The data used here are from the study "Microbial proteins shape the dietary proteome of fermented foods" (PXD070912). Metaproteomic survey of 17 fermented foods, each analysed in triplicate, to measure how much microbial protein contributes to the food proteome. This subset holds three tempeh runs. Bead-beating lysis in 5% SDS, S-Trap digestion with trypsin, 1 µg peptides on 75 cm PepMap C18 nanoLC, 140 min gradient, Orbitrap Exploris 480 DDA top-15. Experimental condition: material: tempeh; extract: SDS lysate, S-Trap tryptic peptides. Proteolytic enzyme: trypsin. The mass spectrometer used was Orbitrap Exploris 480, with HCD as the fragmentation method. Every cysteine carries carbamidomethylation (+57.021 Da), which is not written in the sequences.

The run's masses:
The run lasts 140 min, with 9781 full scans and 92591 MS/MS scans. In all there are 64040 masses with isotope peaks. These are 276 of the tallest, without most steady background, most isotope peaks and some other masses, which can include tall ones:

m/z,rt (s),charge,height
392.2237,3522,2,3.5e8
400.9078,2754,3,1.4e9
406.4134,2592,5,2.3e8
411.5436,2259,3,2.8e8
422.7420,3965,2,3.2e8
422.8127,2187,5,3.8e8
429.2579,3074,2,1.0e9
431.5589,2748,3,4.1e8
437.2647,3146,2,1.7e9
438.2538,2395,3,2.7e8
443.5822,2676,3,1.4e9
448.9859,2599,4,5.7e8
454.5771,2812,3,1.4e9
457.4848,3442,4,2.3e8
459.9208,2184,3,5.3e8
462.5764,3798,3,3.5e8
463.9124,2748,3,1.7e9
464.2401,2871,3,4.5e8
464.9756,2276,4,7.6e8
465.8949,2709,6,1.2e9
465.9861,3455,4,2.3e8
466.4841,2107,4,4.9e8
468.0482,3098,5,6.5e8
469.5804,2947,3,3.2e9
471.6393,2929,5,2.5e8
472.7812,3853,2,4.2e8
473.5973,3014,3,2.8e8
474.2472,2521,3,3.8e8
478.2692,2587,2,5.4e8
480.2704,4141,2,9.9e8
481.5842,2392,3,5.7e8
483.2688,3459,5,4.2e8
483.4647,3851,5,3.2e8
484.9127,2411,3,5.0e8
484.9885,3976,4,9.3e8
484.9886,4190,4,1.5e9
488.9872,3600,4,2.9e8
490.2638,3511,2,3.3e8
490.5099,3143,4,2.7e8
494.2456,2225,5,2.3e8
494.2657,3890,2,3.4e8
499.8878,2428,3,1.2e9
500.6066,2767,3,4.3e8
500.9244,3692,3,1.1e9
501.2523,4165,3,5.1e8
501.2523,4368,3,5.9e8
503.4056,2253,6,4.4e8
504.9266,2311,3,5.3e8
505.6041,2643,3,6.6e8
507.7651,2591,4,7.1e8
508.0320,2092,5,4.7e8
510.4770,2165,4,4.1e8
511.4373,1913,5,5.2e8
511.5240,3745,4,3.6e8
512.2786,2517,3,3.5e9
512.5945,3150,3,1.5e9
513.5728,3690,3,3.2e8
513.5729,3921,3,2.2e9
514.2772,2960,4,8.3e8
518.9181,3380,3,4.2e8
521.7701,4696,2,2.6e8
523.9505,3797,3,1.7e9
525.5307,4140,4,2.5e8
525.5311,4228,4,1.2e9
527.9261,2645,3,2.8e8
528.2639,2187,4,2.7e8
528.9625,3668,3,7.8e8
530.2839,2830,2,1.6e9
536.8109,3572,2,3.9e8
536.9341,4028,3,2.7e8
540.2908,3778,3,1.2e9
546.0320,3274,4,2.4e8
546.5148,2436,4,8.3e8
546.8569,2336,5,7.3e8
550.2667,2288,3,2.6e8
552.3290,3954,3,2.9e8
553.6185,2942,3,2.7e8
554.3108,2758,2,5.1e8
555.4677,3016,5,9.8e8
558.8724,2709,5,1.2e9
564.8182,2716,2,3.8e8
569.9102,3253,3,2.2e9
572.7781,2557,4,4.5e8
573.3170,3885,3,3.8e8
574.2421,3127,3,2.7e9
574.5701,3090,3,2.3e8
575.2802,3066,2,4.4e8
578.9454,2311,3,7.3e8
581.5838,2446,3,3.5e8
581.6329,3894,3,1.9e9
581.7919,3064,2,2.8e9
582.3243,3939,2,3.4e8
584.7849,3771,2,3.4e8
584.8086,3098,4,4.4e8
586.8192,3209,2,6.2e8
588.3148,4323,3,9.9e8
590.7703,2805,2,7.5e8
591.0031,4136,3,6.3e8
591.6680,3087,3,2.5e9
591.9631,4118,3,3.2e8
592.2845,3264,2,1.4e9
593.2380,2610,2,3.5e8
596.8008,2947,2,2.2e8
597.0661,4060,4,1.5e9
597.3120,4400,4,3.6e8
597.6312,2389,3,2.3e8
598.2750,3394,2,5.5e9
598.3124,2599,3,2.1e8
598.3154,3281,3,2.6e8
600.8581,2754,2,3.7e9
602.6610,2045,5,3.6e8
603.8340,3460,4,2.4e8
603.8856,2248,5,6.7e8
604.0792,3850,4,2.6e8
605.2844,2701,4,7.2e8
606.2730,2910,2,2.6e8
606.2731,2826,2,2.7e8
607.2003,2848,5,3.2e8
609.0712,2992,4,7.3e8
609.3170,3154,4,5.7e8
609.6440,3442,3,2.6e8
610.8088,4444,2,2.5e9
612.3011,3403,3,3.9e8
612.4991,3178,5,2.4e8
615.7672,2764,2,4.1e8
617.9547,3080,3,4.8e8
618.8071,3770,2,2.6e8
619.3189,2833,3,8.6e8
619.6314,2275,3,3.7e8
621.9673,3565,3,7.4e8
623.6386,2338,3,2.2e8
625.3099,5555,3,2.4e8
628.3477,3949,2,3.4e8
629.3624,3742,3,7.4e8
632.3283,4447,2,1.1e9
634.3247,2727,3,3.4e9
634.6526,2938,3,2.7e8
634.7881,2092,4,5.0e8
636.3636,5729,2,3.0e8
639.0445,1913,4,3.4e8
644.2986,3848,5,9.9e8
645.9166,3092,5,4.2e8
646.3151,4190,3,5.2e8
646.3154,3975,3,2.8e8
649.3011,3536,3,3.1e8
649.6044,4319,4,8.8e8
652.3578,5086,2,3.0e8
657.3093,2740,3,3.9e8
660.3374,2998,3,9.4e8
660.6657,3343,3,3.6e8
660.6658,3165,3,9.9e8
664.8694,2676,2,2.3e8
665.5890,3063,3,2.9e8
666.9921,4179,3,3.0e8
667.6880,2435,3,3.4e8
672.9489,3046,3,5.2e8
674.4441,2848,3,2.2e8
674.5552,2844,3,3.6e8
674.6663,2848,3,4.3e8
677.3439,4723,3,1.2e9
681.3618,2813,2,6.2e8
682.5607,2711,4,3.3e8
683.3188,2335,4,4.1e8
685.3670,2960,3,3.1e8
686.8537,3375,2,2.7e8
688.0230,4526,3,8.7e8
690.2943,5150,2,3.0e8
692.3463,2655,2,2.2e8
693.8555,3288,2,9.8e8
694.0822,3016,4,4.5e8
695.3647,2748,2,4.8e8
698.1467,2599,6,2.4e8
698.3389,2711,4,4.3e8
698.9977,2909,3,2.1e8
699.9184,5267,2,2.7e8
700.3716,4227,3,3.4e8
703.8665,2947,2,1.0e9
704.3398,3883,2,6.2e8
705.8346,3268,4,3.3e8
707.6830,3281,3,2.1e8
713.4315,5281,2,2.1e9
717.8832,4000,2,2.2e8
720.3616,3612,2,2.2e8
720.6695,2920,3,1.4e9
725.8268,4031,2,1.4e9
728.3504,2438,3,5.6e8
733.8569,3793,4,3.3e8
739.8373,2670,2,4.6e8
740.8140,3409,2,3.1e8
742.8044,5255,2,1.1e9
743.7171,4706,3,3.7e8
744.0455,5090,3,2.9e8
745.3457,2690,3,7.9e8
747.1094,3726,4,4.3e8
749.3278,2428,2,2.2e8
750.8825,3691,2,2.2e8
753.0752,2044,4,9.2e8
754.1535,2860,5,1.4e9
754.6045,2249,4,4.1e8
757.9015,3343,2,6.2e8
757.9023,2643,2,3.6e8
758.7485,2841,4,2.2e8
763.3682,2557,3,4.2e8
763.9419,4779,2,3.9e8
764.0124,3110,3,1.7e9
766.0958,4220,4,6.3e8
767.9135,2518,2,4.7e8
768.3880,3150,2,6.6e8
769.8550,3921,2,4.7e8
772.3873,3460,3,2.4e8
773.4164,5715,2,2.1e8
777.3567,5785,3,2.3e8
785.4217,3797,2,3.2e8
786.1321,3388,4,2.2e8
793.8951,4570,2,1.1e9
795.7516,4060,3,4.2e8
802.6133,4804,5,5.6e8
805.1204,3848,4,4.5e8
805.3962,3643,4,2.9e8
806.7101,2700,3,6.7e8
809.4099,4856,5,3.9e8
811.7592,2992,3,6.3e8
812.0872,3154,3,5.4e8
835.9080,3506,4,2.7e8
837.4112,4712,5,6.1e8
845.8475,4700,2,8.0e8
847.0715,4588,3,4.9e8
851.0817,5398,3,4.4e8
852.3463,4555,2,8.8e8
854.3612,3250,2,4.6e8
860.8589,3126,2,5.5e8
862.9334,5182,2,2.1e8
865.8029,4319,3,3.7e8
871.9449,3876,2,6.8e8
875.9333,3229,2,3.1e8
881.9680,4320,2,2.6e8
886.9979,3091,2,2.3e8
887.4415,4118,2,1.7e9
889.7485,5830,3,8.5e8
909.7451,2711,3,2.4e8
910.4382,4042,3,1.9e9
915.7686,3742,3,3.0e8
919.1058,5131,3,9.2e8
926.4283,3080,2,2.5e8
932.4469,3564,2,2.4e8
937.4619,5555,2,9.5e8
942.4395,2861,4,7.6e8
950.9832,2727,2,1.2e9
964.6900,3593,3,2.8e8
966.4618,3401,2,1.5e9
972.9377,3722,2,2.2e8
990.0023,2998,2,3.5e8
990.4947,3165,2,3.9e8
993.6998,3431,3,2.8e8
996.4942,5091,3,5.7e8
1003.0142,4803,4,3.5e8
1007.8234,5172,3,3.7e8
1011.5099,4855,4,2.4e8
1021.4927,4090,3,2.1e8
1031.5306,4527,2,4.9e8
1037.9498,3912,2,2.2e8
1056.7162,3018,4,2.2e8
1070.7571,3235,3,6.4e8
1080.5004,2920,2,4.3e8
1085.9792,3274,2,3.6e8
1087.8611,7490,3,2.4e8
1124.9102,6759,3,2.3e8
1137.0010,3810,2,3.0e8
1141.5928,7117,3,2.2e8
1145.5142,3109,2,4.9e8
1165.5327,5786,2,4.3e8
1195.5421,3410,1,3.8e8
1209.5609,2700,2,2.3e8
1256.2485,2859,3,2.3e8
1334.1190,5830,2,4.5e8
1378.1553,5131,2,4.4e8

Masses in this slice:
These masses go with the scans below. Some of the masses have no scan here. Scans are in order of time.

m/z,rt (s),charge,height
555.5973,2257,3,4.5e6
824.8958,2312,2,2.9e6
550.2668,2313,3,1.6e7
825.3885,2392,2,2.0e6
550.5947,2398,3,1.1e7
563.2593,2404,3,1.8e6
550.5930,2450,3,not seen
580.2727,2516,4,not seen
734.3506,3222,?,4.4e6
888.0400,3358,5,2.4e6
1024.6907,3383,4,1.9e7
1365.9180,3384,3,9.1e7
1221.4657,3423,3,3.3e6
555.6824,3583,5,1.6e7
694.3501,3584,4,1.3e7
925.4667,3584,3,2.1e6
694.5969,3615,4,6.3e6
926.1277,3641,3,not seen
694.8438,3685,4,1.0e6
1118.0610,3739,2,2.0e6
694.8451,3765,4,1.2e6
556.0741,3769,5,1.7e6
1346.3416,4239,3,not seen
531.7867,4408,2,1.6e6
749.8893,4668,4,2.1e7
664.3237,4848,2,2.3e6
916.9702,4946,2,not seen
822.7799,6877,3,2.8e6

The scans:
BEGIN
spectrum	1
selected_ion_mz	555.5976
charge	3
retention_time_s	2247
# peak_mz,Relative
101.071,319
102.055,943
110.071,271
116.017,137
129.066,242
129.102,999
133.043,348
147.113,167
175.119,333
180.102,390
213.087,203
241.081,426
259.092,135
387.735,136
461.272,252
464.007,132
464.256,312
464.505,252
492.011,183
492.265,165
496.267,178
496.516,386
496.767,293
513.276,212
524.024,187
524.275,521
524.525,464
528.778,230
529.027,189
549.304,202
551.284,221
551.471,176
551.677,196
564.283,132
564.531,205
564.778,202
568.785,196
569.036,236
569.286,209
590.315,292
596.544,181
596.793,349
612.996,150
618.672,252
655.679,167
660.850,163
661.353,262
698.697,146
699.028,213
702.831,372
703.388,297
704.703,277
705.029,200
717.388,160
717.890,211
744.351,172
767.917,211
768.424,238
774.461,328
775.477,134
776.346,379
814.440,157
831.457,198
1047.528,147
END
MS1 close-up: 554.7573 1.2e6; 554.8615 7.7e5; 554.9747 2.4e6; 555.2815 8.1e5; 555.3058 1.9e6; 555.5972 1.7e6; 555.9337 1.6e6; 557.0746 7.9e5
Annotated peaks:
- 101.07: Q immonium
- 102.06: E immonium
- 129.10: y1-H2O
- 147.11: y1
- 461.27: y4
- 524.28: y9++
- 590.32: y5
- 702.83: y12++
- 703.39: y6
- 744.35: y13-CH4SO++
- 776.35: y13++
- 814.44: y7-NH3
- 831.46: y7
- 1047.53: y9
Top hit: IM(+15.99)DNQSEQLEGKEK, 99%

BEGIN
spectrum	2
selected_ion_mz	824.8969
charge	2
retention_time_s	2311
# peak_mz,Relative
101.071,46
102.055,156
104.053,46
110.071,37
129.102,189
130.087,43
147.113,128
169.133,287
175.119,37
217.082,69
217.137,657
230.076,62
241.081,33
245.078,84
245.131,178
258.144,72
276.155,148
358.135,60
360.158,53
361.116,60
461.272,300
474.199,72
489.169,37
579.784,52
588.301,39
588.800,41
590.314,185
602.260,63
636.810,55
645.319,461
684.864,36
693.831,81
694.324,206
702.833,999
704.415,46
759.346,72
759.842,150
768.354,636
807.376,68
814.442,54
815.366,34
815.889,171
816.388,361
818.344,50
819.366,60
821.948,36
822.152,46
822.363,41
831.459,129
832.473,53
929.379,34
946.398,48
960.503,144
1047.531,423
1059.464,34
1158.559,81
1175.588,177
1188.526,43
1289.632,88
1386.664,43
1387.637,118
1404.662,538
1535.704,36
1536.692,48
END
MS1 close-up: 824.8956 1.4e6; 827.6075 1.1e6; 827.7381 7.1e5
Against scan 1, the neutral mass is about 15.99 Da lighter. The peaks in common include scan 1's y1, y4, y5, y7, y9 and y12++. Shifted by that mass, divided by the ion's charge: scan 1's y13++ to 768.35.
Annotated peaks:
- 101.07: Q immonium
- 102.06: E immonium
- 104.05: M immonium
- 129.10: y1-H2O
- 130.09: y1-NH3
- 147.11: y1
- 217.08: internal-SE
- 217.14: a2
- 230.08: internal-DN
- 245.13: b2
- 258.14: y2-H2O
- 276.16: y2
- 358.14: internal-DNQ
- 360.16: b3
- 361.12: internal-MDN
- 461.27: y4
- 474.20: b4
- 579.78: y10-NH3++
- 588.30: y10++
- 588.80: y10++ isotope
- 590.31: y5
- 602.26: b5
- 636.81: y11-NH3++
- 645.32: y11++
- 693.83: y12-H2O++
- 694.32: y12-NH3++
- 702.83: y12++
- 759.35: y13-H2O++
- 759.84: y13-NH3++
- 768.35: y13++
- 815.89: parent-H2O++
- 816.39: parent-NH3++
- 831.46: y7
- 946.40: b8
- 960.50: y8
- 1047.53: y9
- 1158.56: y10-NH3
- 1175.59: y10
- 1188.53: b10
- 1289.63: y11
- 1387.64: y12-NH3
- 1404.66: y12
- 1535.70: y13
Top hit: IMDNQSEQLEGKEK, 99%

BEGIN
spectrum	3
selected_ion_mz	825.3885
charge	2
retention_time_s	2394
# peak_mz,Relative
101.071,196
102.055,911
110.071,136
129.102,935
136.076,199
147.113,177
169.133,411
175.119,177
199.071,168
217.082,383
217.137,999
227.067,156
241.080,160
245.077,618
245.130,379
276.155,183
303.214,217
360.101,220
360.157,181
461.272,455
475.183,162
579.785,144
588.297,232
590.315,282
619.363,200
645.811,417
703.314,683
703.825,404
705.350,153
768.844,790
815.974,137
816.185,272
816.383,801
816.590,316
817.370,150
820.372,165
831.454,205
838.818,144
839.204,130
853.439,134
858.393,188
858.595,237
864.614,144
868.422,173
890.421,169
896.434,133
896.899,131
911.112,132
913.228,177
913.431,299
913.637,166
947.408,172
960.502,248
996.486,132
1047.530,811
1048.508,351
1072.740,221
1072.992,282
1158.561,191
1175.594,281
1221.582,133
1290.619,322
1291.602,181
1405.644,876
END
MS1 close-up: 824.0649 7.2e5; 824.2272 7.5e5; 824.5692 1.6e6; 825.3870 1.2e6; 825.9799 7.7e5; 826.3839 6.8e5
Compared with scan 2, the neutral mass is about 0.98 Da heavier. The peaks in common include that scan's y2, y4, y5, y7, y8, y9, y10 and y10++. Moved by the same mass, divided by the ion's charge: that scan's b4 to 475.18, y11 to 1290.62, y11++ to 645.81, y12 to 1405.64, y13++ to 768.84.
Annotated peaks:
- 101.07: Q immonium
- 102.06: E immonium
- 129.10: y1-H2O
- 147.11: y1
- 199.07: internal-SE-H2O
- 217.08: internal-SE
- 217.14: a2
- 245.13: b2
- 276.16: y2
- 360.16: b3
- 461.27: y4
- 475.18: b4
- 579.79: y10-NH3++
- 588.30: y10++
- 590.32: y5
- 645.81: y11++
- 768.84: y13++
- 816.38: parent-H2O++
- 831.45: y7
- 960.50: y8
- 1047.53: y9
- 1158.56: y10-NH3
- 1175.59: y10
- 1290.62: y11
- 1405.64: y12
Top hit: IMDN(+0.98)QSEQLEGKEK, 99%

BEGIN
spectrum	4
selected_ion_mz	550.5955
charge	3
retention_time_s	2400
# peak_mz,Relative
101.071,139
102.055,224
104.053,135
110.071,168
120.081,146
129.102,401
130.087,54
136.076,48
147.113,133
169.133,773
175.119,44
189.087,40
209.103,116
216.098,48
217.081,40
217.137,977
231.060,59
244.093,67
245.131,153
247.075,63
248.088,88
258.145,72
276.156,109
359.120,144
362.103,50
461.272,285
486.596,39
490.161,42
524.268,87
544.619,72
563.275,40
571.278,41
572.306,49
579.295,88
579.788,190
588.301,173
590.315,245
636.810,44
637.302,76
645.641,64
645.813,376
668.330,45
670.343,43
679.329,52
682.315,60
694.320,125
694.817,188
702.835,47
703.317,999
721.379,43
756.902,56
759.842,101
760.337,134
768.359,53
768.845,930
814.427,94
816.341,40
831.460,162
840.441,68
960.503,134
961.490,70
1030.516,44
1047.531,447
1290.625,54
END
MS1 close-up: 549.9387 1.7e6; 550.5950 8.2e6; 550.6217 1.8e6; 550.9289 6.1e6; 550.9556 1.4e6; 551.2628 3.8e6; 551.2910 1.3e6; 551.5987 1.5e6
The same neutral mass as scan 3, in a different charge state and at about the same time. The peaks in common include scan 3's y5, y7, y8, y9, y10++, y11, y11++ and y13++.
Annotated peaks:
- 101.07: Q immonium
- 102.06: E immonium
- 104.05: M immonium
- 129.10: y1-H2O
- 130.09: y1-NH3
- 147.11: y1
- 189.09: internal-SE-CO
- 216.10: internal-QS
- 217.08: internal-SE
- 217.14: a2
- 231.06: internal-DN(+0.98)
- 244.09: internal-N(+0.98)Q
- 245.13: b2
- 247.08: internal-MD
- 258.15: y2-H2O
- 276.16: y2
- 359.12: internal-DN(+0.98)Q
- 362.10: internal-MDN(+0.98)
- 461.27: y4
- 490.16: internal-MDN(+0.98)Q
- 524.27: y9++
- 572.31: y5-H2O
- 579.30: y10-H2O++
- 579.79: y10-NH3++
- 588.30: y10++
- 590.32: y5
- 636.81: y11-H2O++
- 637.30: y11-NH3++
- 645.81: y11++
- 694.32: y12-H2O++
- 694.82: y12-NH3++
- 759.84: y13-H2O++
- 760.34: y13-NH3++
- 768.85: y13++
- 814.43: y7-NH3
- 831.46: y7
- 960.50: y8
- 1030.52: y9-NH3
- 1047.53: y9
- 1290.63: y11
Top hit: IMDN(+0.98)QSEQLEGKEK, 95%

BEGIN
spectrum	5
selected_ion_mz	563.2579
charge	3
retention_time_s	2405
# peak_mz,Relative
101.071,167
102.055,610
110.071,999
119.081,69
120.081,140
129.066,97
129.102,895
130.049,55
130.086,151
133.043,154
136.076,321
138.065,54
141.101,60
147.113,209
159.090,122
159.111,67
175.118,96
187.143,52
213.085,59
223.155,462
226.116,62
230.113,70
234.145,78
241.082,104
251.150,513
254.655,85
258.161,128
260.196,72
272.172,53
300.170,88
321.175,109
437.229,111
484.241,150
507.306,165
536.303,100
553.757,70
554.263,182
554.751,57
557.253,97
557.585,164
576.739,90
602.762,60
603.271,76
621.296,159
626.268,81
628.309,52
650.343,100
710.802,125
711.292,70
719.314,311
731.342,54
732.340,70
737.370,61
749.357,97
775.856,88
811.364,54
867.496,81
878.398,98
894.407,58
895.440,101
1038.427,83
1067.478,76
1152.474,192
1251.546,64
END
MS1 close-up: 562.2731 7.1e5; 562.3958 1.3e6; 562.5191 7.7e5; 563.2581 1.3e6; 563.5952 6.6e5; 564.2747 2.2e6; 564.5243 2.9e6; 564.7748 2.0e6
Annotated peaks:
- 101.07: Q immonium
- 102.06: E immonium
- 110.07: H immonium
- 129.10: y1-H2O
- 130.09: y1-NH3
- 133.04: C(cam) immonium
- 136.08: Y immonium
- 147.11: y1
- 159.09: W immonium
- 223.16: a2
- 234.15: y2
- 251.15: b2
- 300.17: internal-LW
- 321.18: y3
- 437.23: b3
- 484.24: y4
- 536.30: b4
- 557.25: parent-H2O+++
- 557.59: parent-NH3+++
- 576.74: y9++
- 602.76: b9++
- 621.30: y5
- 626.27: y10++
- 650.34: b5
- 710.80: y11-NH3++
- 719.31: y11++
- 731.34: y6-H2O
- 732.34: y6-NH3
- 749.36: y6
- 775.86: y12++
- 878.40: y7
- 1038.43: y8
- 1067.48: b8
- 1152.47: y9
- 1251.55: y10
Top hit: HLWVNCEQHYSSK, 99%

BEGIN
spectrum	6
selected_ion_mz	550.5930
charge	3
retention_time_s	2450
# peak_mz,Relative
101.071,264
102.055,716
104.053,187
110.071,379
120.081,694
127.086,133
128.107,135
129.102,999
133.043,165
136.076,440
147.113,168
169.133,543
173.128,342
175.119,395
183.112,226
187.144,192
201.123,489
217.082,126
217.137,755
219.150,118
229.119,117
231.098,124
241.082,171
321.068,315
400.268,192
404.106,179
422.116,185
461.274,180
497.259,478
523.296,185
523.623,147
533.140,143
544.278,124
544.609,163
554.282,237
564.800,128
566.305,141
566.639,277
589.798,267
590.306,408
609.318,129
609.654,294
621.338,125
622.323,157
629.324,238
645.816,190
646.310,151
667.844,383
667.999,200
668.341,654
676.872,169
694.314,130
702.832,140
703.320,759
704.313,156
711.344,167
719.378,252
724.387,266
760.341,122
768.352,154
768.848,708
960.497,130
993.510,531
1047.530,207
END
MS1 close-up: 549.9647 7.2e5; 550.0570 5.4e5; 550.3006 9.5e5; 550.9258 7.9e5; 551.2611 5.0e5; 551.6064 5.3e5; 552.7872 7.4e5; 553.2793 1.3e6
The same neutral mass as scan 3, in a different charge state. The peaks in common include scan 3's y1, y4, y5, y8, y9, y11++ and y13++.
Annotated peaks:
- 101.07: Q immonium
- 102.06: E immonium
- 104.05: M immonium
- 129.10: y1-H2O
- 147.11: y1
- 217.14: a2
- 461.27: y4
- 590.31: y5
- 645.82: y11++
- 694.31: y12-H2O++
- 703.32: y12++
- 760.34: y13-NH3++
- 768.85: y13++
- 960.50: y8
- 1047.53: y9
Top hit: IMDN(+0.98)QSEQLEGKEK, 75%; alternatively IMDNQ(+0.98)SEQLEGKEK, 20%
The site of the modification is ambiguous.

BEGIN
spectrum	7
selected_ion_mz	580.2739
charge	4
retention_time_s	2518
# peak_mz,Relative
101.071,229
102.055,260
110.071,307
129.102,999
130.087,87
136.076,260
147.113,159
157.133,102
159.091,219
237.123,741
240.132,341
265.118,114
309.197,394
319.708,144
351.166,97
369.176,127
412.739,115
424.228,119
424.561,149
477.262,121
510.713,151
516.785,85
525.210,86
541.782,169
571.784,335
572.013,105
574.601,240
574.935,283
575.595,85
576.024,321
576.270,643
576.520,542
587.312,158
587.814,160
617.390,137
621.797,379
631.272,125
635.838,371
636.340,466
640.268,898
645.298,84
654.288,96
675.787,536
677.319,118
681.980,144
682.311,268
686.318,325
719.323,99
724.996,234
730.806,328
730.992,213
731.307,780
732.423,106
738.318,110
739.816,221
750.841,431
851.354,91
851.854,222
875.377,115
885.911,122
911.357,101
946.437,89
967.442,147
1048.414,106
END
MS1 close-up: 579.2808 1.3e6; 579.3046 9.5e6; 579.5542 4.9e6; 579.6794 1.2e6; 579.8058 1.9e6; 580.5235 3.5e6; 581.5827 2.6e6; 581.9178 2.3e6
Annotated peaks:
- 101.07: Q immonium
- 102.06: E immonium
- 110.07: H immonium
- 129.10: y1-H2O
- 130.09: y1-NH3
- 136.08: Y immonium
- 147.11: y1
- 159.09: W immonium
- 240.13: b2-H2O
- 309.20: y4++
- 369.18: b3-NH3
- 424.23: y10+++
- 424.56: y10+++ isotope
- 576.02: parent-NH3++++
- 576.27: parent-NH3++++ isotope
- 576.52: parent-NH3++++ 2nd isotope
- 587.31: y9++
- 587.81: y9++ isotope
- 617.39: y4
- 635.84: y10++
- 636.34: y10++ isotope
- 654.29: internal-PPASWD
- 732.42: y5
- 851.35: b14++
- 911.36: b7
- 1048.41: b8
Top hit: KEQYSCDHPPASWDWRKK, 90%

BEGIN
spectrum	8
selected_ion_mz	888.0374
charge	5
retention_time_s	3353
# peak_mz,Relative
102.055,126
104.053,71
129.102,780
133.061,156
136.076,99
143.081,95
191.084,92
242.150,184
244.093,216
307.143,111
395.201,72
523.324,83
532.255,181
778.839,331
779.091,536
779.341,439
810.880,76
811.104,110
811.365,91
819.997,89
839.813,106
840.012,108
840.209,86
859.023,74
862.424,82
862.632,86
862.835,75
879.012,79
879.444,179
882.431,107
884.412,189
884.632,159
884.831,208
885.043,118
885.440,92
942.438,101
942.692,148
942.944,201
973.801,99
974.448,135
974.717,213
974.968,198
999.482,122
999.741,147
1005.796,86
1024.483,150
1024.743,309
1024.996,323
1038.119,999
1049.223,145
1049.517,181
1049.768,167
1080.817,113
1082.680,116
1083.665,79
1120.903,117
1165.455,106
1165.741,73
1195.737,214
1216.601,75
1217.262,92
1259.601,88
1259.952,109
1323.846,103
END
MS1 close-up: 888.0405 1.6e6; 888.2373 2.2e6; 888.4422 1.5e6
Annotated peaks:
- 102.06: E immonium
- 129.10: y1-H2O
- 242.15: b3
- 307.14: y2
- 395.20: y6++
- 523.32: b6-H2O
- 532.26: y4
- 1038.12: y25+++
- 1080.82: y26+++
- 1195.74: b13
- 1323.85: b14
Top hit: GAIVTVKGGLSVIKPPTDEQQQRPQEEEEEEEDEKPQCK as its M+1 isotope, 55%

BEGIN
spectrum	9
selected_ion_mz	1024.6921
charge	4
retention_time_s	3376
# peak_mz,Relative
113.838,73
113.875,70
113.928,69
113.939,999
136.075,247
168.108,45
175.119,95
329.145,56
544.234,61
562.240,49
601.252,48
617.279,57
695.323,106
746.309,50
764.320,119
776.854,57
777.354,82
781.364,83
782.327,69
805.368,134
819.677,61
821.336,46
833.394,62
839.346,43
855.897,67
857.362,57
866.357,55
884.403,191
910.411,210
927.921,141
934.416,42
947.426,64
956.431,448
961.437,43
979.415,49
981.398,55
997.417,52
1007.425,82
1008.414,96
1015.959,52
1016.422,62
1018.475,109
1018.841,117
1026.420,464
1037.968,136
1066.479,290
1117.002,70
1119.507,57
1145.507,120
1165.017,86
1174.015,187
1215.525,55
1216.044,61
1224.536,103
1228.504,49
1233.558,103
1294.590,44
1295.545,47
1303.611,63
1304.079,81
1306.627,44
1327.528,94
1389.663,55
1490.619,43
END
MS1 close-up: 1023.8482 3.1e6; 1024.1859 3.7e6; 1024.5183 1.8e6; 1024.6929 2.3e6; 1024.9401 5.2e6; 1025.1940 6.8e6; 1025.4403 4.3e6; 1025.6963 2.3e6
Annotated peaks:
- 136.08: Y immonium
- 175.12: y1
- 329.15: b4-H2O
- 544.23: b7-H2O
- 562.24: b7
- 601.25: b8-H2O
- 617.28: y12++
- 695.32: y14++
- 764.32: b9-H2O
- 776.85: y15++
- 777.35: y15++ isotope
- 782.33: b9
- 805.37: y16++
- 821.34: b10-H2O
- 833.39: y7
- 839.35: b10
- 855.90: y17++
- 884.40: y18++
- 927.92: y19++
- 947.43: y20-H2O++
- 956.43: y20++
- 961.44: y9
- 979.42: b12-H2O
- 997.42: b12
- 1018.48: y10
- 1037.97: y21++
- 1066.48: y22++
- 1117.00: y23++
- 1119.51: y11
- 1145.51: y24++
- 1165.02: y25-H2O++
- 1174.02: y25++
- 1215.53: y26-H2O++
- 1216.04: y26-NH3++
- 1224.54: y26++
- 1233.56: y12
- 1294.59: y28-H2O++
- 1327.53: b16
- 1389.66: y14
- 1490.62: b17
Top hit: SGTTGGTGYGGTGGTDYGTTGGTGYGSGTGYGVNTGGAHTEAGYR, 90%

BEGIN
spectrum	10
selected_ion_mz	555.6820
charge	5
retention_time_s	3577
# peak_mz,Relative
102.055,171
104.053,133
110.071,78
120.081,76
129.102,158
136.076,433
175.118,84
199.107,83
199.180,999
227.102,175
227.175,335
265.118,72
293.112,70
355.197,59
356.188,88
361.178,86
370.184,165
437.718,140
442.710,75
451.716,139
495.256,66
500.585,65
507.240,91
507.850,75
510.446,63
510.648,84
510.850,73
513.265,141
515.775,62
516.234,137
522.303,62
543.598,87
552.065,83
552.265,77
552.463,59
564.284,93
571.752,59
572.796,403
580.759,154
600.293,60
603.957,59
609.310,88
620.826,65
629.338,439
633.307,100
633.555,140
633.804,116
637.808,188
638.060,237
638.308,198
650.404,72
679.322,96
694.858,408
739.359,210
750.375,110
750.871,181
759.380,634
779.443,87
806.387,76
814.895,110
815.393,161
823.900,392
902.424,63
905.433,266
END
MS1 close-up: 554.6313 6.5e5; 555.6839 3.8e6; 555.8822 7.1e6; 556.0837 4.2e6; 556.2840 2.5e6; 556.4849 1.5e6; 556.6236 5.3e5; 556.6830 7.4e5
Annotated peaks:
- 102.06: E immonium
- 104.05: M immonium
- 110.07: H immonium
- 136.08: Y immonium
- 175.12: y1
- 199.11: internal-TP
- 199.18: a2
- 227.10: internal-PE
- 227.18: b2
- 265.12: internal-EY-CO
- 293.11: internal-EY
- 355.20: internal-PEK
- 510.45: y21^5
- 510.65: y21^5 isotope
- 510.85: y21^5 2nd isotope
- 513.27: internal-PEKGT
- 515.78: y8++
- 522.30: y4
- 564.28: y9-NH3++
- 572.80: y9++
- 603.96: y14+++
- 620.83: y10-NH3++
- 629.34: y10++
- 650.40: y5
- 679.32: y16+++
- 694.86: y11++
- 750.38: y12-H2O++
- 750.87: y12-NH3++
- 759.38: y12++
- 779.44: y6
- 814.90: y13-H2O++
- 815.39: y13-NH3++
- 823.90: y13++
- 905.43: y14++
Top hit: LLPEKGTPEYEEMINNHEKAYLR, 99%

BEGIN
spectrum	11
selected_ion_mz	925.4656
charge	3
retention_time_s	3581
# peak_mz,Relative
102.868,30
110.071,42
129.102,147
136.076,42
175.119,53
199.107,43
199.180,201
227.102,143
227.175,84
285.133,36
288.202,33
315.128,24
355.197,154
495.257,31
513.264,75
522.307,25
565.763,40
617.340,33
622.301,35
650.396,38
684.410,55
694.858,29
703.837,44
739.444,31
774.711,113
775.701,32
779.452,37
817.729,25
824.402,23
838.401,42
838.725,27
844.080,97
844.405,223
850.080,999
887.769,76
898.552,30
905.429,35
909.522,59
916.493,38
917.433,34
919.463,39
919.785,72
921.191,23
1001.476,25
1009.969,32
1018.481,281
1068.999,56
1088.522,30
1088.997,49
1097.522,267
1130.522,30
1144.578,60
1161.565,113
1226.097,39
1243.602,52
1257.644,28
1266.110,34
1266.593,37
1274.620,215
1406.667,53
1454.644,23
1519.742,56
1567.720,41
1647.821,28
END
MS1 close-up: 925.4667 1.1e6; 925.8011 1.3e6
The same neutral mass as scan 10, at another charge and at about the same time. Recurring here: that scan's b2, y1, y4, y5, y6, y11++ and y14++.
Annotated peaks:
- 110.07: H immonium
- 136.08: Y immonium
- 175.12: y1
- 199.18: a2
- 227.18: b2
- 288.20: y2
- 355.20: internal-PEK
- 513.26: internal-PEKGT
- 522.31: y4
- 650.40: y5
- 694.86: y11++
- 739.44: b7
- 779.45: y6
- 817.73: y20+++
- 850.08: y21+++
- 887.77: y22+++
- 905.43: y14++
- 916.49: y7
- 919.46: parent-H2O+++
- 919.79: parent-NH3+++
- 1009.97: y16-NH3++
- 1018.48: y16++
- 1069.00: y17++
- 1088.52: y18-H2O++
- 1089.00: y18-NH3++
- 1097.52: y18++
- 1144.58: y9
- 1161.57: y19++
- 1226.10: y20++
- 1257.64: b11
- 1266.11: y21-NH3++
- 1274.62: y21++
Top hit: LLPEKGTPEYEEMINNHEKAYLR, 99%

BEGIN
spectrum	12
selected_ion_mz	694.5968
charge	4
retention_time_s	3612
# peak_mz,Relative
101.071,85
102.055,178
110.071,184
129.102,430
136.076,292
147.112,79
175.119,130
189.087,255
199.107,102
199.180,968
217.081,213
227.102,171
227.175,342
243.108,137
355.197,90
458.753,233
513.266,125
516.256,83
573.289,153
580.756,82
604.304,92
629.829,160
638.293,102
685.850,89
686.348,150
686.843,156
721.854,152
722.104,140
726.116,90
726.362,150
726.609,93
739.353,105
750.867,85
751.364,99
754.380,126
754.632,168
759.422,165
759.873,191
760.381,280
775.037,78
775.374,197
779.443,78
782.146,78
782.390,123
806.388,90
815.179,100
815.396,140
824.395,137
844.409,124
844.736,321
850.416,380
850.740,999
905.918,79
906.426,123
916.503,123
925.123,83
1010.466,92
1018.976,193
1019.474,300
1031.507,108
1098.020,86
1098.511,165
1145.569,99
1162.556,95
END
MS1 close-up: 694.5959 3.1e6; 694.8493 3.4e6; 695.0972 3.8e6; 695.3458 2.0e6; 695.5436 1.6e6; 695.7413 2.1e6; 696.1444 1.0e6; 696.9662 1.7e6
Relative to scan 11, the neutral mass is about 0.98 Da heavier. Shared peaks include that scan's b2, y1, y6 and y7. Moved by the same mass, divided by the ion's charge: that scan's y9 to 1145.57, y14++ to 905.92, y16++ to 1018.98, y18++ to 1098.02, y21+++ to 850.42.
Annotated peaks:
- 102.06: E immonium
- 110.07: H immonium
- 136.08: Y immonium
- 175.12: y1
- 199.11: internal-TP
- 199.18: a2
- 227.10: internal-PE
- 227.18: b2
- 355.20: internal-PEK
- 458.75: y7++
- 513.27: internal-PEKGT
- 573.29: y9++
- 629.83: y10++
- 686.35: y11-H2O++
- 686.84: y11-NH3++
- 750.87: y12-H2O++
- 751.36: y12-NH3++
- 759.87: y12++
- 760.38: y12++ isotope
- 775.04: y19+++
- 775.37: y19+++ isotope
- 779.44: y6
- 815.40: y13-H2O++
- 824.40: y13++
- 850.42: y21+++
- 905.92: y14++
- 906.43: y14++ isotope
- 916.50: y7
- 1010.47: y16-NH3++
- 1018.98: y16++
- 1019.47: y16++ isotope
- 1098.02: y18++
- 1145.57: y9
Top hit: LLPEKGTPEYEEMINN(+0.98)HEKAYLR, 60%; alternatively LLPEKGTPEYEEMIN(+0.98)NHEKAYLR, 40%
The site of the modification is ambiguous.

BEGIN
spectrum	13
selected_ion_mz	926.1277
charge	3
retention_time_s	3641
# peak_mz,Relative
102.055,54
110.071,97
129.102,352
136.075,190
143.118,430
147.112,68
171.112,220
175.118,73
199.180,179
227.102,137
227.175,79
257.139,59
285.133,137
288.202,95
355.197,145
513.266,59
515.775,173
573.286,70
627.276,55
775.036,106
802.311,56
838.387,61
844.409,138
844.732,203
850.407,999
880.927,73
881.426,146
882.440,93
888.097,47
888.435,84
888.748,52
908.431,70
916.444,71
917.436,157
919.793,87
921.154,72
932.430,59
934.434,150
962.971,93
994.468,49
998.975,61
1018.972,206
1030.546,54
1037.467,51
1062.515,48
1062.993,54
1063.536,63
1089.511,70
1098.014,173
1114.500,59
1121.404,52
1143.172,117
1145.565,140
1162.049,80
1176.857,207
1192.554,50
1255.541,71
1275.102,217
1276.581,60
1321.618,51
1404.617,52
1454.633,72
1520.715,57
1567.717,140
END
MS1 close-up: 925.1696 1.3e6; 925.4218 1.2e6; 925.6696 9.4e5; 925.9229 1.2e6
Annotated peaks:
- 102.06: E immonium
- 110.07: H immonium
- 136.08: Y immonium
- 175.12: y1
- 199.18: a2
- 227.18: b2
- 288.20: y2
- 355.20: internal-PEK
- 513.27: internal-PEKGT
- 515.78: y8++
- 573.29: y9++
- 850.41: y21+++
- 888.10: y22+++
- 888.44: y22+++ isotope
- 919.79: parent-H2O+++
- 998.98: b17++
- 1018.97: y16++
- 1030.55: y8
- 1098.01: y18++
- 1145.57: y9
- 1162.05: y19++
- 1275.10: y21++
Top hit: LLPEKGTPEYEEMIN(+0.98)NHEKAYLR as its M+1 isotope, 50%

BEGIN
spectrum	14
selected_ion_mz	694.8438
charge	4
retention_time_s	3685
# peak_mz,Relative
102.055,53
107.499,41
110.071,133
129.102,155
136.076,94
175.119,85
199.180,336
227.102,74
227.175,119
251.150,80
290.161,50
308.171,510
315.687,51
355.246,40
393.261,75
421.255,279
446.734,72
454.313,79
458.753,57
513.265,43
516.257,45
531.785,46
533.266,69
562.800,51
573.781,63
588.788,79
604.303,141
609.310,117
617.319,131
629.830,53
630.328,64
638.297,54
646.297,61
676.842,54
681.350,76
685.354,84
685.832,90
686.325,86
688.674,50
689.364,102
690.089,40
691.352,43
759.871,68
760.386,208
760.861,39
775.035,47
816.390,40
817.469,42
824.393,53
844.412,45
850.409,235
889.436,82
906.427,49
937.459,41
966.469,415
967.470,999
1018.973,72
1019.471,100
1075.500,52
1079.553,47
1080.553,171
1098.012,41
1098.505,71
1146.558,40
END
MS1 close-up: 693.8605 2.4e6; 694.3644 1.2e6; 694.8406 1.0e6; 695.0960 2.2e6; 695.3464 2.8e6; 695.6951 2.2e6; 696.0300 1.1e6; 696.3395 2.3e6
Compared with scan 11, this peptide measures about 1.97 Da heavier. The peaks in common include scan 11's b2 and y1. Shifted by that mass, divided by the ion's charge: that scan's y9 to 1146.56, y14++ to 906.43, y16++ to 1019.47, y18++ to 1098.51.
Annotated peaks:
- 102.06: E immonium
- 110.07: H immonium
- 136.08: Y immonium
- 175.12: y1
- 199.18: a2
- 227.18: b2
- 458.75: y7++
- 516.26: y8++
- 573.78: y9++
- 630.33: y10++
- 906.43: y14++
- 1019.47: y16++
- 1098.51: y18++
- 1146.56: y9
Top hit: LLPEKGTPEYEEMIN(+0.98)N(+0.98)HEKAYLR, 60%; alternatively LLPEKGTPEYEEMIN(+0.98)NHEKAYLR as its M+1 isotope, 15%; alternatively LLPEKGTPEYEEMINN(+0.98)HEKAYLR as its M+1 isotope, 10%
Either deamidation, or the instrument picked a heavier isotope.

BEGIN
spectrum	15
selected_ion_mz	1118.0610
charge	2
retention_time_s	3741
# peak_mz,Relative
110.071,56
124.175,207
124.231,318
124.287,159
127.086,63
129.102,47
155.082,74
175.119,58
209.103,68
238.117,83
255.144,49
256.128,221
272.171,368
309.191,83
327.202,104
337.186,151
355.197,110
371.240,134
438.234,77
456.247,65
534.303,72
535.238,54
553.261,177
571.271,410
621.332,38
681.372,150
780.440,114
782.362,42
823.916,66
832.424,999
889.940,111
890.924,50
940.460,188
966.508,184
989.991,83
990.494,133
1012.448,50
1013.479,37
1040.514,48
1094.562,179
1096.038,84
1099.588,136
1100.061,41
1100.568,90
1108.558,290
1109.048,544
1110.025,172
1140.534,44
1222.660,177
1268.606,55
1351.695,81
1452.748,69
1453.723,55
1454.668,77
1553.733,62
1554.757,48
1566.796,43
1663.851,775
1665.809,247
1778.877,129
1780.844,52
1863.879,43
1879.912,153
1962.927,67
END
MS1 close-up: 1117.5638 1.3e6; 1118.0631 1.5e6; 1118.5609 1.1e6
Annotated peaks:
- 127.09: a2
- 155.08: b2
- 175.12: y1
- 238.12: b3-H2O
- 255.14: y2-NH3
- 256.13: b3
- 272.17: y2
- 327.20: a4
- 337.19: b4-H2O
- 355.20: b4
- 371.24: y3
- 438.23: b5-H2O
- 456.25: b5
- 534.30: y4
- 553.26: b6-H2O
- 571.27: b6
- 681.37: y5
- 780.44: y6
- 782.36: b8
- 823.92: y14-NH3++
- 832.42: y14++
- 889.94: y15++
- 940.46: y16++
- 966.51: y8
- 989.99: y17++
- 990.49: y17++ isotope
- 1012.45: b10
- 1040.51: y18++
- 1094.56: y9
- 1108.56: parent-H2O++
- 1109.05: parent-NH3++
- 1140.53: b11
- 1222.66: y10
- 1268.61: b12
- 1351.70: y11
- 1452.75: y12
- 1454.67: b14
- 1553.73: b15
- 1566.80: y13
- 1663.85: y14
- 1778.88: y15
- 1863.88: b17
- 1879.91: y16
- 1962.93: b18
Top hit: GPTVTDPNTEKQGEVFYVPR as its M+1 isotope, 99%

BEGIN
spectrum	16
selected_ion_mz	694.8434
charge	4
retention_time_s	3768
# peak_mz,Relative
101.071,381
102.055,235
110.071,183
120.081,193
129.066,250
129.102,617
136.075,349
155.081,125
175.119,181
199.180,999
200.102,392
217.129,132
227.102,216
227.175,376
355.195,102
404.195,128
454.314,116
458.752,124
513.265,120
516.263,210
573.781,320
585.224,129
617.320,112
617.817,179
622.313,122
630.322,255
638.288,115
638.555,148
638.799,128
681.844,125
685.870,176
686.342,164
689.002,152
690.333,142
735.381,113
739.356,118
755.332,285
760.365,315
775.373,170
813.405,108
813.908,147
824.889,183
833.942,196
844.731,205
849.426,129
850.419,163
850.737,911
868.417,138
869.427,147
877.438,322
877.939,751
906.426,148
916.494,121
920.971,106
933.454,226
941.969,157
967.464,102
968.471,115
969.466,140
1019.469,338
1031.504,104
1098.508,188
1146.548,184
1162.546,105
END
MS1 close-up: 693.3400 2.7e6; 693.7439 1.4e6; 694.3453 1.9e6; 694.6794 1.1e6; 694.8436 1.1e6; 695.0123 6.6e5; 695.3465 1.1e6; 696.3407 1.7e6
Compared with scan 11, this peptide measures about 1.97 Da heavier. The peaks in common include scan 11's b2, y1 and y7. Moved by the same mass, divided by the ion's charge: scan 11's y9 to 1146.55, y14++ to 906.43, y16++ to 1019.47, y18++ to 1098.51, y19++ to 1162.55.
Annotated peaks:
- 102.06: E immonium
- 110.07: H immonium
- 136.08: Y immonium
- 175.12: y1
- 199.18: a2
- 227.10: internal-PE
- 227.18: b2
- 355.20: internal-PEK
- 458.75: y7++
- 513.27: internal-PEKGT
- 516.26: y8++
- 573.78: y9++
- 630.32: y10++
- 690.33: parent-H2O++++
- 760.37: y12++
- 775.37: y19+++
- 824.89: y13++
- 850.74: y21+++
- 906.43: y14++
- 916.49: y7
- 1019.47: y16++
- 1098.51: y18++
- 1146.55: y9
- 1162.55: y19++
Top hit: LLPEKGTPEYEEMIN(+0.98)N(+0.98)HEKAYLR, 99%

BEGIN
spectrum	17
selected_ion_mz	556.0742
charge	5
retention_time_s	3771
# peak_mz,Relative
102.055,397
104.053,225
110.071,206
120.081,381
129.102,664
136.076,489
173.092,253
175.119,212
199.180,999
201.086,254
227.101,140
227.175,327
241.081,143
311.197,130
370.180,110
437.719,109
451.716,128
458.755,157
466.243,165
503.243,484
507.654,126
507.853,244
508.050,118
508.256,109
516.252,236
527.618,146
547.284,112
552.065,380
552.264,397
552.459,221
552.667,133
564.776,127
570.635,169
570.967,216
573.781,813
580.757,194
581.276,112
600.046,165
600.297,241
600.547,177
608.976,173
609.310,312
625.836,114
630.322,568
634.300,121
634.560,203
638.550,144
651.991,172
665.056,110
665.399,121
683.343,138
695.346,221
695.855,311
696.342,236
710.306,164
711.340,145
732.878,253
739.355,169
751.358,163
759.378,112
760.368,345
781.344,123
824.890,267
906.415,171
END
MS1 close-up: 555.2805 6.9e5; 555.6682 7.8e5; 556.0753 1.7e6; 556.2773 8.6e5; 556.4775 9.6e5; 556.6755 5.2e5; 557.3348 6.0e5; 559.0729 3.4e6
The same neutral mass as scan 16, in a different charge state and at about the same time. Shared peaks include scan 16's b2, y1, y7++, y9++, y10++, y12++, y13++ and y14++.
Annotated peaks:
- 102.06: E immonium
- 104.05: M immonium
- 110.07: H immonium
- 136.08: Y immonium
- 175.12: y1
- 199.18: a2
- 227.18: b2
- 458.76: y7++
- 466.24: internal-HEKA
- 552.67: parent-NH3^5
- 564.78: y9-H2O++
- 573.78: y9++
- 630.32: y10++
- 695.86: y11++
- 751.36: y12-H2O++
- 759.38: b13++
- 760.37: y12++
- 824.89: y13++
- 906.42: y14++
Top hit: LLPEKGTPEYEEMIN(+0.98)N(+0.98)HEKAYLR, 90%

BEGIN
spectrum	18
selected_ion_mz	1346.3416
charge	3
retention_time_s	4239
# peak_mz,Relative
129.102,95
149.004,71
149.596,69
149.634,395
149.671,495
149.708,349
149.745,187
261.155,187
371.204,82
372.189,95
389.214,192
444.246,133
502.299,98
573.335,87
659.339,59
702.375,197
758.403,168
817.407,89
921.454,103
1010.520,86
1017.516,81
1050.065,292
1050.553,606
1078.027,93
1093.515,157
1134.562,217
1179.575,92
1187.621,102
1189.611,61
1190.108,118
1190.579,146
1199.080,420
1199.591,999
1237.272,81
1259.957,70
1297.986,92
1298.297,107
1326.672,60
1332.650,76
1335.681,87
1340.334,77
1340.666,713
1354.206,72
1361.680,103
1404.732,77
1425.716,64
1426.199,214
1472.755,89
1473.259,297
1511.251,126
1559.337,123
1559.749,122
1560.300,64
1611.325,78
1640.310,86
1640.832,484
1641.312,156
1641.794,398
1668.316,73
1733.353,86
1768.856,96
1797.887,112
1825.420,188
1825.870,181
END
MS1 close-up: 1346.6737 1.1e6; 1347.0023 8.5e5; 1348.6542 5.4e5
Annotated peaks:
- 129.10: y1-H2O
- 261.16: y2
- 371.20: y3-H2O
- 372.19: y3-NH3
- 389.21: y3
- 444.25: b4
- 502.30: y4
- 573.34: y5
- 659.34: b6
- 702.38: y6
- 758.40: b7
- 817.41: y7
- 921.45: b8
- 1010.52: y18++
- 1017.52: y9
- 1078.03: b19++
- 1093.52: b10
- 1134.56: b20++
- 1187.62: y11
- 1189.61: y21++
- 1190.11: y21++ isotope
- 1190.58: b21-NH3++
- 1199.08: b21++
- 1199.59: b21++ isotope
- 1340.33: parent-H2O+++
- 1340.67: parent-NH3+++
- 1425.72: b25++
- 1472.76: y26++
- 1473.26: y26++ isotope
- 1640.31: y29++
- 1640.83: y15
- 1641.79: b15-H2O
- 1668.32: b30++
Top hit: SKLDSQVYGDHTSQITKEHLEPNLEGLTVDEAIQNK, 99%

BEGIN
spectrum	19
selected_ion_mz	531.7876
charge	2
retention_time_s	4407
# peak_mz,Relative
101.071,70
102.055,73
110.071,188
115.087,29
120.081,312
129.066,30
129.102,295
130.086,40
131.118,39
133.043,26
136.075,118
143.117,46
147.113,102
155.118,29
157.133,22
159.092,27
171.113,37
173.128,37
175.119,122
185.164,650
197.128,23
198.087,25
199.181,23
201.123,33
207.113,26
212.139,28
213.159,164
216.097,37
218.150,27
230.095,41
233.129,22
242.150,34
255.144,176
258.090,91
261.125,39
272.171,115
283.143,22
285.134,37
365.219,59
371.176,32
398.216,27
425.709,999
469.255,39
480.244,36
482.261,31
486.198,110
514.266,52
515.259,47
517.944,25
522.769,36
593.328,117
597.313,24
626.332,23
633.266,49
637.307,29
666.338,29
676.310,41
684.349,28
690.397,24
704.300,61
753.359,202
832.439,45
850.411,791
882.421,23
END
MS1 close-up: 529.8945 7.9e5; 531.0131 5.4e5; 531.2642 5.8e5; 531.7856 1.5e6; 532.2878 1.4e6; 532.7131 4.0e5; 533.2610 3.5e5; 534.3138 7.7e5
Annotated peaks:
- 120.08: F immonium
- 129.10: y1-H2O
- 130.09: y1-NH3
- 133.04: C(cam) immonium
- 147.11: y1
- 185.16: a2
- 201.12: y2-NH3
- 213.16: b2
- 218.15: y2
- 230.10: internal-PC-CO
- 258.09: internal-PC
- 365.22: y3
- 371.18: internal-IPC
- 425.71: y7++
- 480.24: y4
- 486.20: internal-PCLD
- 593.33: y5
- 633.27: internal-PCLDF
- 753.36: y6
- 850.41: y7
Top hit: VIPCLDFAK, 99%
Looks chimeric with: HFLAQSFNTNEDTAEKLR, 4+, precursor 531.01. Ions: y1 175.12, b2 285.13, b3 398.22, b4 469.26, b5 597.31, b6 684.35

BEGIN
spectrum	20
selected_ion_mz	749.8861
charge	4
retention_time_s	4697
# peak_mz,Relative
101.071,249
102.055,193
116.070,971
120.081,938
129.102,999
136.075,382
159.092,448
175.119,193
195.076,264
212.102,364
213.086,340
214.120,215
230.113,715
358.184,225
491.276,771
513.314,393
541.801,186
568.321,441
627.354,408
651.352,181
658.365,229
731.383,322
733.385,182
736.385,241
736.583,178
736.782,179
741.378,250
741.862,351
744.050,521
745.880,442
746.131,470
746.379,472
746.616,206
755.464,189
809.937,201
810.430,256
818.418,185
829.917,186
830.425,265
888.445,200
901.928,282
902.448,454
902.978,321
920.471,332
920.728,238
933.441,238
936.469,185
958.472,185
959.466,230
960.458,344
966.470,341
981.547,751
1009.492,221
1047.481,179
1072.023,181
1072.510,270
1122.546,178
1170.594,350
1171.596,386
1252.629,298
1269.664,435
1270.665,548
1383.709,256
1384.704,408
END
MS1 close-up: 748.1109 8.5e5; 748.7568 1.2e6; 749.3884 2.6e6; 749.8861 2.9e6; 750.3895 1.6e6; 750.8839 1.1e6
Annotated peaks:
- 101.07: Q immonium
- 102.06: E immonium
- 120.08: F immonium
- 136.08: Y immonium
- 175.12: y1
- 358.18: b3
- 491.28: y8++
- 513.31: y4
- 541.80: y9++
- 568.32: b5
- 627.35: y5
- 731.38: b6
- 809.94: y13++
- 818.42: b7
- 981.55: y8
Top hit: SRNPIYSNNFGKFFEITPEKNPQLR, 99%

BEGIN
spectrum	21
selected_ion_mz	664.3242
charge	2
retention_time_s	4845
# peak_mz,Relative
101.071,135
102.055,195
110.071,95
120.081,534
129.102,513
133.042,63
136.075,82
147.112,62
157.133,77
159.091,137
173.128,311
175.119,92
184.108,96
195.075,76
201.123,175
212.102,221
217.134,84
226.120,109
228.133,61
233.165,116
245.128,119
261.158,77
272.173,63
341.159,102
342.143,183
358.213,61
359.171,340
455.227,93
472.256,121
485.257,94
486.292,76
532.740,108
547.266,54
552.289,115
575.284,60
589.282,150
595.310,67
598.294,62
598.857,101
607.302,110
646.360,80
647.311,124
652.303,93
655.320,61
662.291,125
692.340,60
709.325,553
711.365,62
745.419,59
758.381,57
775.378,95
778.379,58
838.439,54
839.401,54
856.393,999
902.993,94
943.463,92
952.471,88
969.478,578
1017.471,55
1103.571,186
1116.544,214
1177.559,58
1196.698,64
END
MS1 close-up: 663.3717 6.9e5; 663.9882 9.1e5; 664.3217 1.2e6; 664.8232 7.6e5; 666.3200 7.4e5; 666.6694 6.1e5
Annotated peaks:
- 102.06: E immonium
- 120.08: F immonium
- 184.11: a2
- 195.08: b2-NH3
- 212.10: b2
- 217.13: internal-PF-CO
- 233.17: internal-FL-CO
- 245.13: internal-PF
- 261.16: internal-FL
- 341.16: b3-H2O
- 342.14: b3-NH3
- 358.21: internal-PFL
- 359.17: b3
- 455.23: b4-NH3
- 472.26: b4
- 547.27: y4-H2O
- 598.29: y10-H2O++
- 607.30: y10++
- 652.30: y5
- 655.32: parent-H2O++
- 709.33: y6
- 856.39: y7
- 969.48: y8
- 1116.54: y9
Top hit: NPFLFGSNRFE, 99%

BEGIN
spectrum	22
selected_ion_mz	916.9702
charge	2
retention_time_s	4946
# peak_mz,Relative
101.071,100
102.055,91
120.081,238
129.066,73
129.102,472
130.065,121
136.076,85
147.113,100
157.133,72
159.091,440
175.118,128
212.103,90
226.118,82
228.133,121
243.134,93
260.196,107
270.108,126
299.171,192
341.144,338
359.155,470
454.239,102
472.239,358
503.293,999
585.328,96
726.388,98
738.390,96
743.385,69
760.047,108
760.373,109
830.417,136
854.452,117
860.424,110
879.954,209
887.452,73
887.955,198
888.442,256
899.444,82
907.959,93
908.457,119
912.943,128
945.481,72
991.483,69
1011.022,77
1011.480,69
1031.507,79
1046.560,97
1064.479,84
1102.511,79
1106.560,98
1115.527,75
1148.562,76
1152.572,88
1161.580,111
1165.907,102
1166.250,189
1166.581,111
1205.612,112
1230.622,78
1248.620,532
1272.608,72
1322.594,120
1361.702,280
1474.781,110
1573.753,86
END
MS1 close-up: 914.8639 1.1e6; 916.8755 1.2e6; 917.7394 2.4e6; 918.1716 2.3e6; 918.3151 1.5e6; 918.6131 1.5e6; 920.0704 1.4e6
Annotated peaks:
- 101.07: Q immonium
- 129.10: y1-H2O
- 147.11: y1
- 159.09: W immonium
- 260.20: y2
- 270.11: b3-H2O
- 341.14: b4-H2O
- 359.16: b4
- 472.24: b5
- 585.33: b6
- 907.96: parent-H2O++
- 908.46: parent-NH3++
- 1046.56: y8
- 1161.58: y9
- 1248.62: y10
- 1361.70: y11
- 1474.78: y12
- 1573.75: b14
Top hit: (+42.01)-ASSALISDTQQWKDLK, 99%

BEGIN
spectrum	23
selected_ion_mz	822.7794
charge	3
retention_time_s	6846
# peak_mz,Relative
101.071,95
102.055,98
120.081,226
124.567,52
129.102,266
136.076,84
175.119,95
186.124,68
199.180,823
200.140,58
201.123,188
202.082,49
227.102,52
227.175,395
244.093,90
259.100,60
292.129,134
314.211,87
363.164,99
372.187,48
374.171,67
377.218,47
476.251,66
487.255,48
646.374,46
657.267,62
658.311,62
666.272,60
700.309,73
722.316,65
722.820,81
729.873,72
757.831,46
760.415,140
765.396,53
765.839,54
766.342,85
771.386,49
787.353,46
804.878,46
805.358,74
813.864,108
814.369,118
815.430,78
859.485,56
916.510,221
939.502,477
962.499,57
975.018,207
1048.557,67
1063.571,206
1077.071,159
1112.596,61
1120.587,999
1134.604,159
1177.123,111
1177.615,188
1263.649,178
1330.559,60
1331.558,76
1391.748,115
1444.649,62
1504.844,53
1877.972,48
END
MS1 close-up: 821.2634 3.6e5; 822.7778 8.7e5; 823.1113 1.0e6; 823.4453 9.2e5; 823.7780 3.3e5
Annotated peaks:
- 101.07: Q immonium
- 102.06: E immonium
- 120.08: F immonium
- 175.12: y1
- 199.18: a2
- 201.12: internal-LS
- 227.10: internal-PE
- 227.18: b2
- 292.13: internal-SGF
- 314.21: b3
- 363.16: internal-SGFA
- 374.17: internal-PEF
- 476.25: internal-KEAF
- 487.26: internal-PEFL
- 646.37: y5
- 760.42: y6
- 815.43: b8
- 859.49: y7
- 916.51: y8
- 939.50: y16++
- 962.50: b9
- 975.02: y17++
- 1048.56: y18++
- 1063.57: y9
- 1077.07: y19++
- 1120.59: y20++
- 1134.60: y10
- 1177.12: y21++
- 1263.65: y11
- 1391.75: y12
- 1504.84: y13
- 1877.97: y16
Top hit: ILSGFAPEFLKEAFGVNMQIVR, 99%

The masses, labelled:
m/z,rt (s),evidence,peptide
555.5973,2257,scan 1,IM(+15.99)DNQSEQLEGKEK
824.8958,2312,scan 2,IMDNQSEQLEGKEK
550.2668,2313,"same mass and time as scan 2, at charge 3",IMDNQSEQLEGKEK
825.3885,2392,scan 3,IMDN(+0.98)QSEQLEGKEK
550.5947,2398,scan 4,IMDN(+0.98)QSEQLEGKEK
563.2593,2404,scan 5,HLWVNCEQHYSSK
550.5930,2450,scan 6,IMDN(+0.98)QSEQLEGKEK (site uncertain)
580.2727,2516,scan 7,KEQYSCDHPPASWDWRKK
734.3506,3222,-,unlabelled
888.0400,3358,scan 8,GAIVTVKGGLSVIKPPTDEQQQRPQEEEEEEEDEKPQCK as its M+1 isotope (uncertain)
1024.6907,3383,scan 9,SGTTGGTGYGGTGGTDYGTTGGTGYGSGTGYGVNTGGAHTEAGYR
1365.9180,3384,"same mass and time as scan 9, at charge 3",SGTTGGTGYGGTGGTDYGTTGGTGYGSGTGYGVNTGGAHTEAGYR
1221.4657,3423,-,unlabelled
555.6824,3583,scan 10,LLPEKGTPEYEEMINNHEKAYLR
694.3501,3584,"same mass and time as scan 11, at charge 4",LLPEKGTPEYEEMINNHEKAYLR
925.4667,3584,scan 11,LLPEKGTPEYEEMINNHEKAYLR
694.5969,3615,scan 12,LLPEKGTPEYEEMINN(+0.98)HEKAYLR (site uncertain)
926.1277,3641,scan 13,LLPEKGTPEYEEMIN(+0.98)NHEKAYLR as its M+1 isotope (uncertain)
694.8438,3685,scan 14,LLPEKGTPEYEEMIN(+0.98)N(+0.98)HEKAYLR (uncertain)
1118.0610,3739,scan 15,GPTVTDPNTEKQGEVFYVPR as its M+1 isotope
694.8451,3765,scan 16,LLPEKGTPEYEEMIN(+0.98)N(+0.98)HEKAYLR
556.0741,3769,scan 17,LLPEKGTPEYEEMIN(+0.98)N(+0.98)HEKAYLR
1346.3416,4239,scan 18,SKLDSQVYGDHTSQITKEHLEPNLEGLTVDEAIQNK
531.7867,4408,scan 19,VIPCLDFAK
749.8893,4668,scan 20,SRNPIYSNNFGKFFEITPEKNPQLR
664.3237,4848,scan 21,NPFLFGSNRFE
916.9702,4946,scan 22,(+42.01)-ASSALISDTQQWKDLK
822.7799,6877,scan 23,ILSGFAPEFLKEAFGVNMQIVR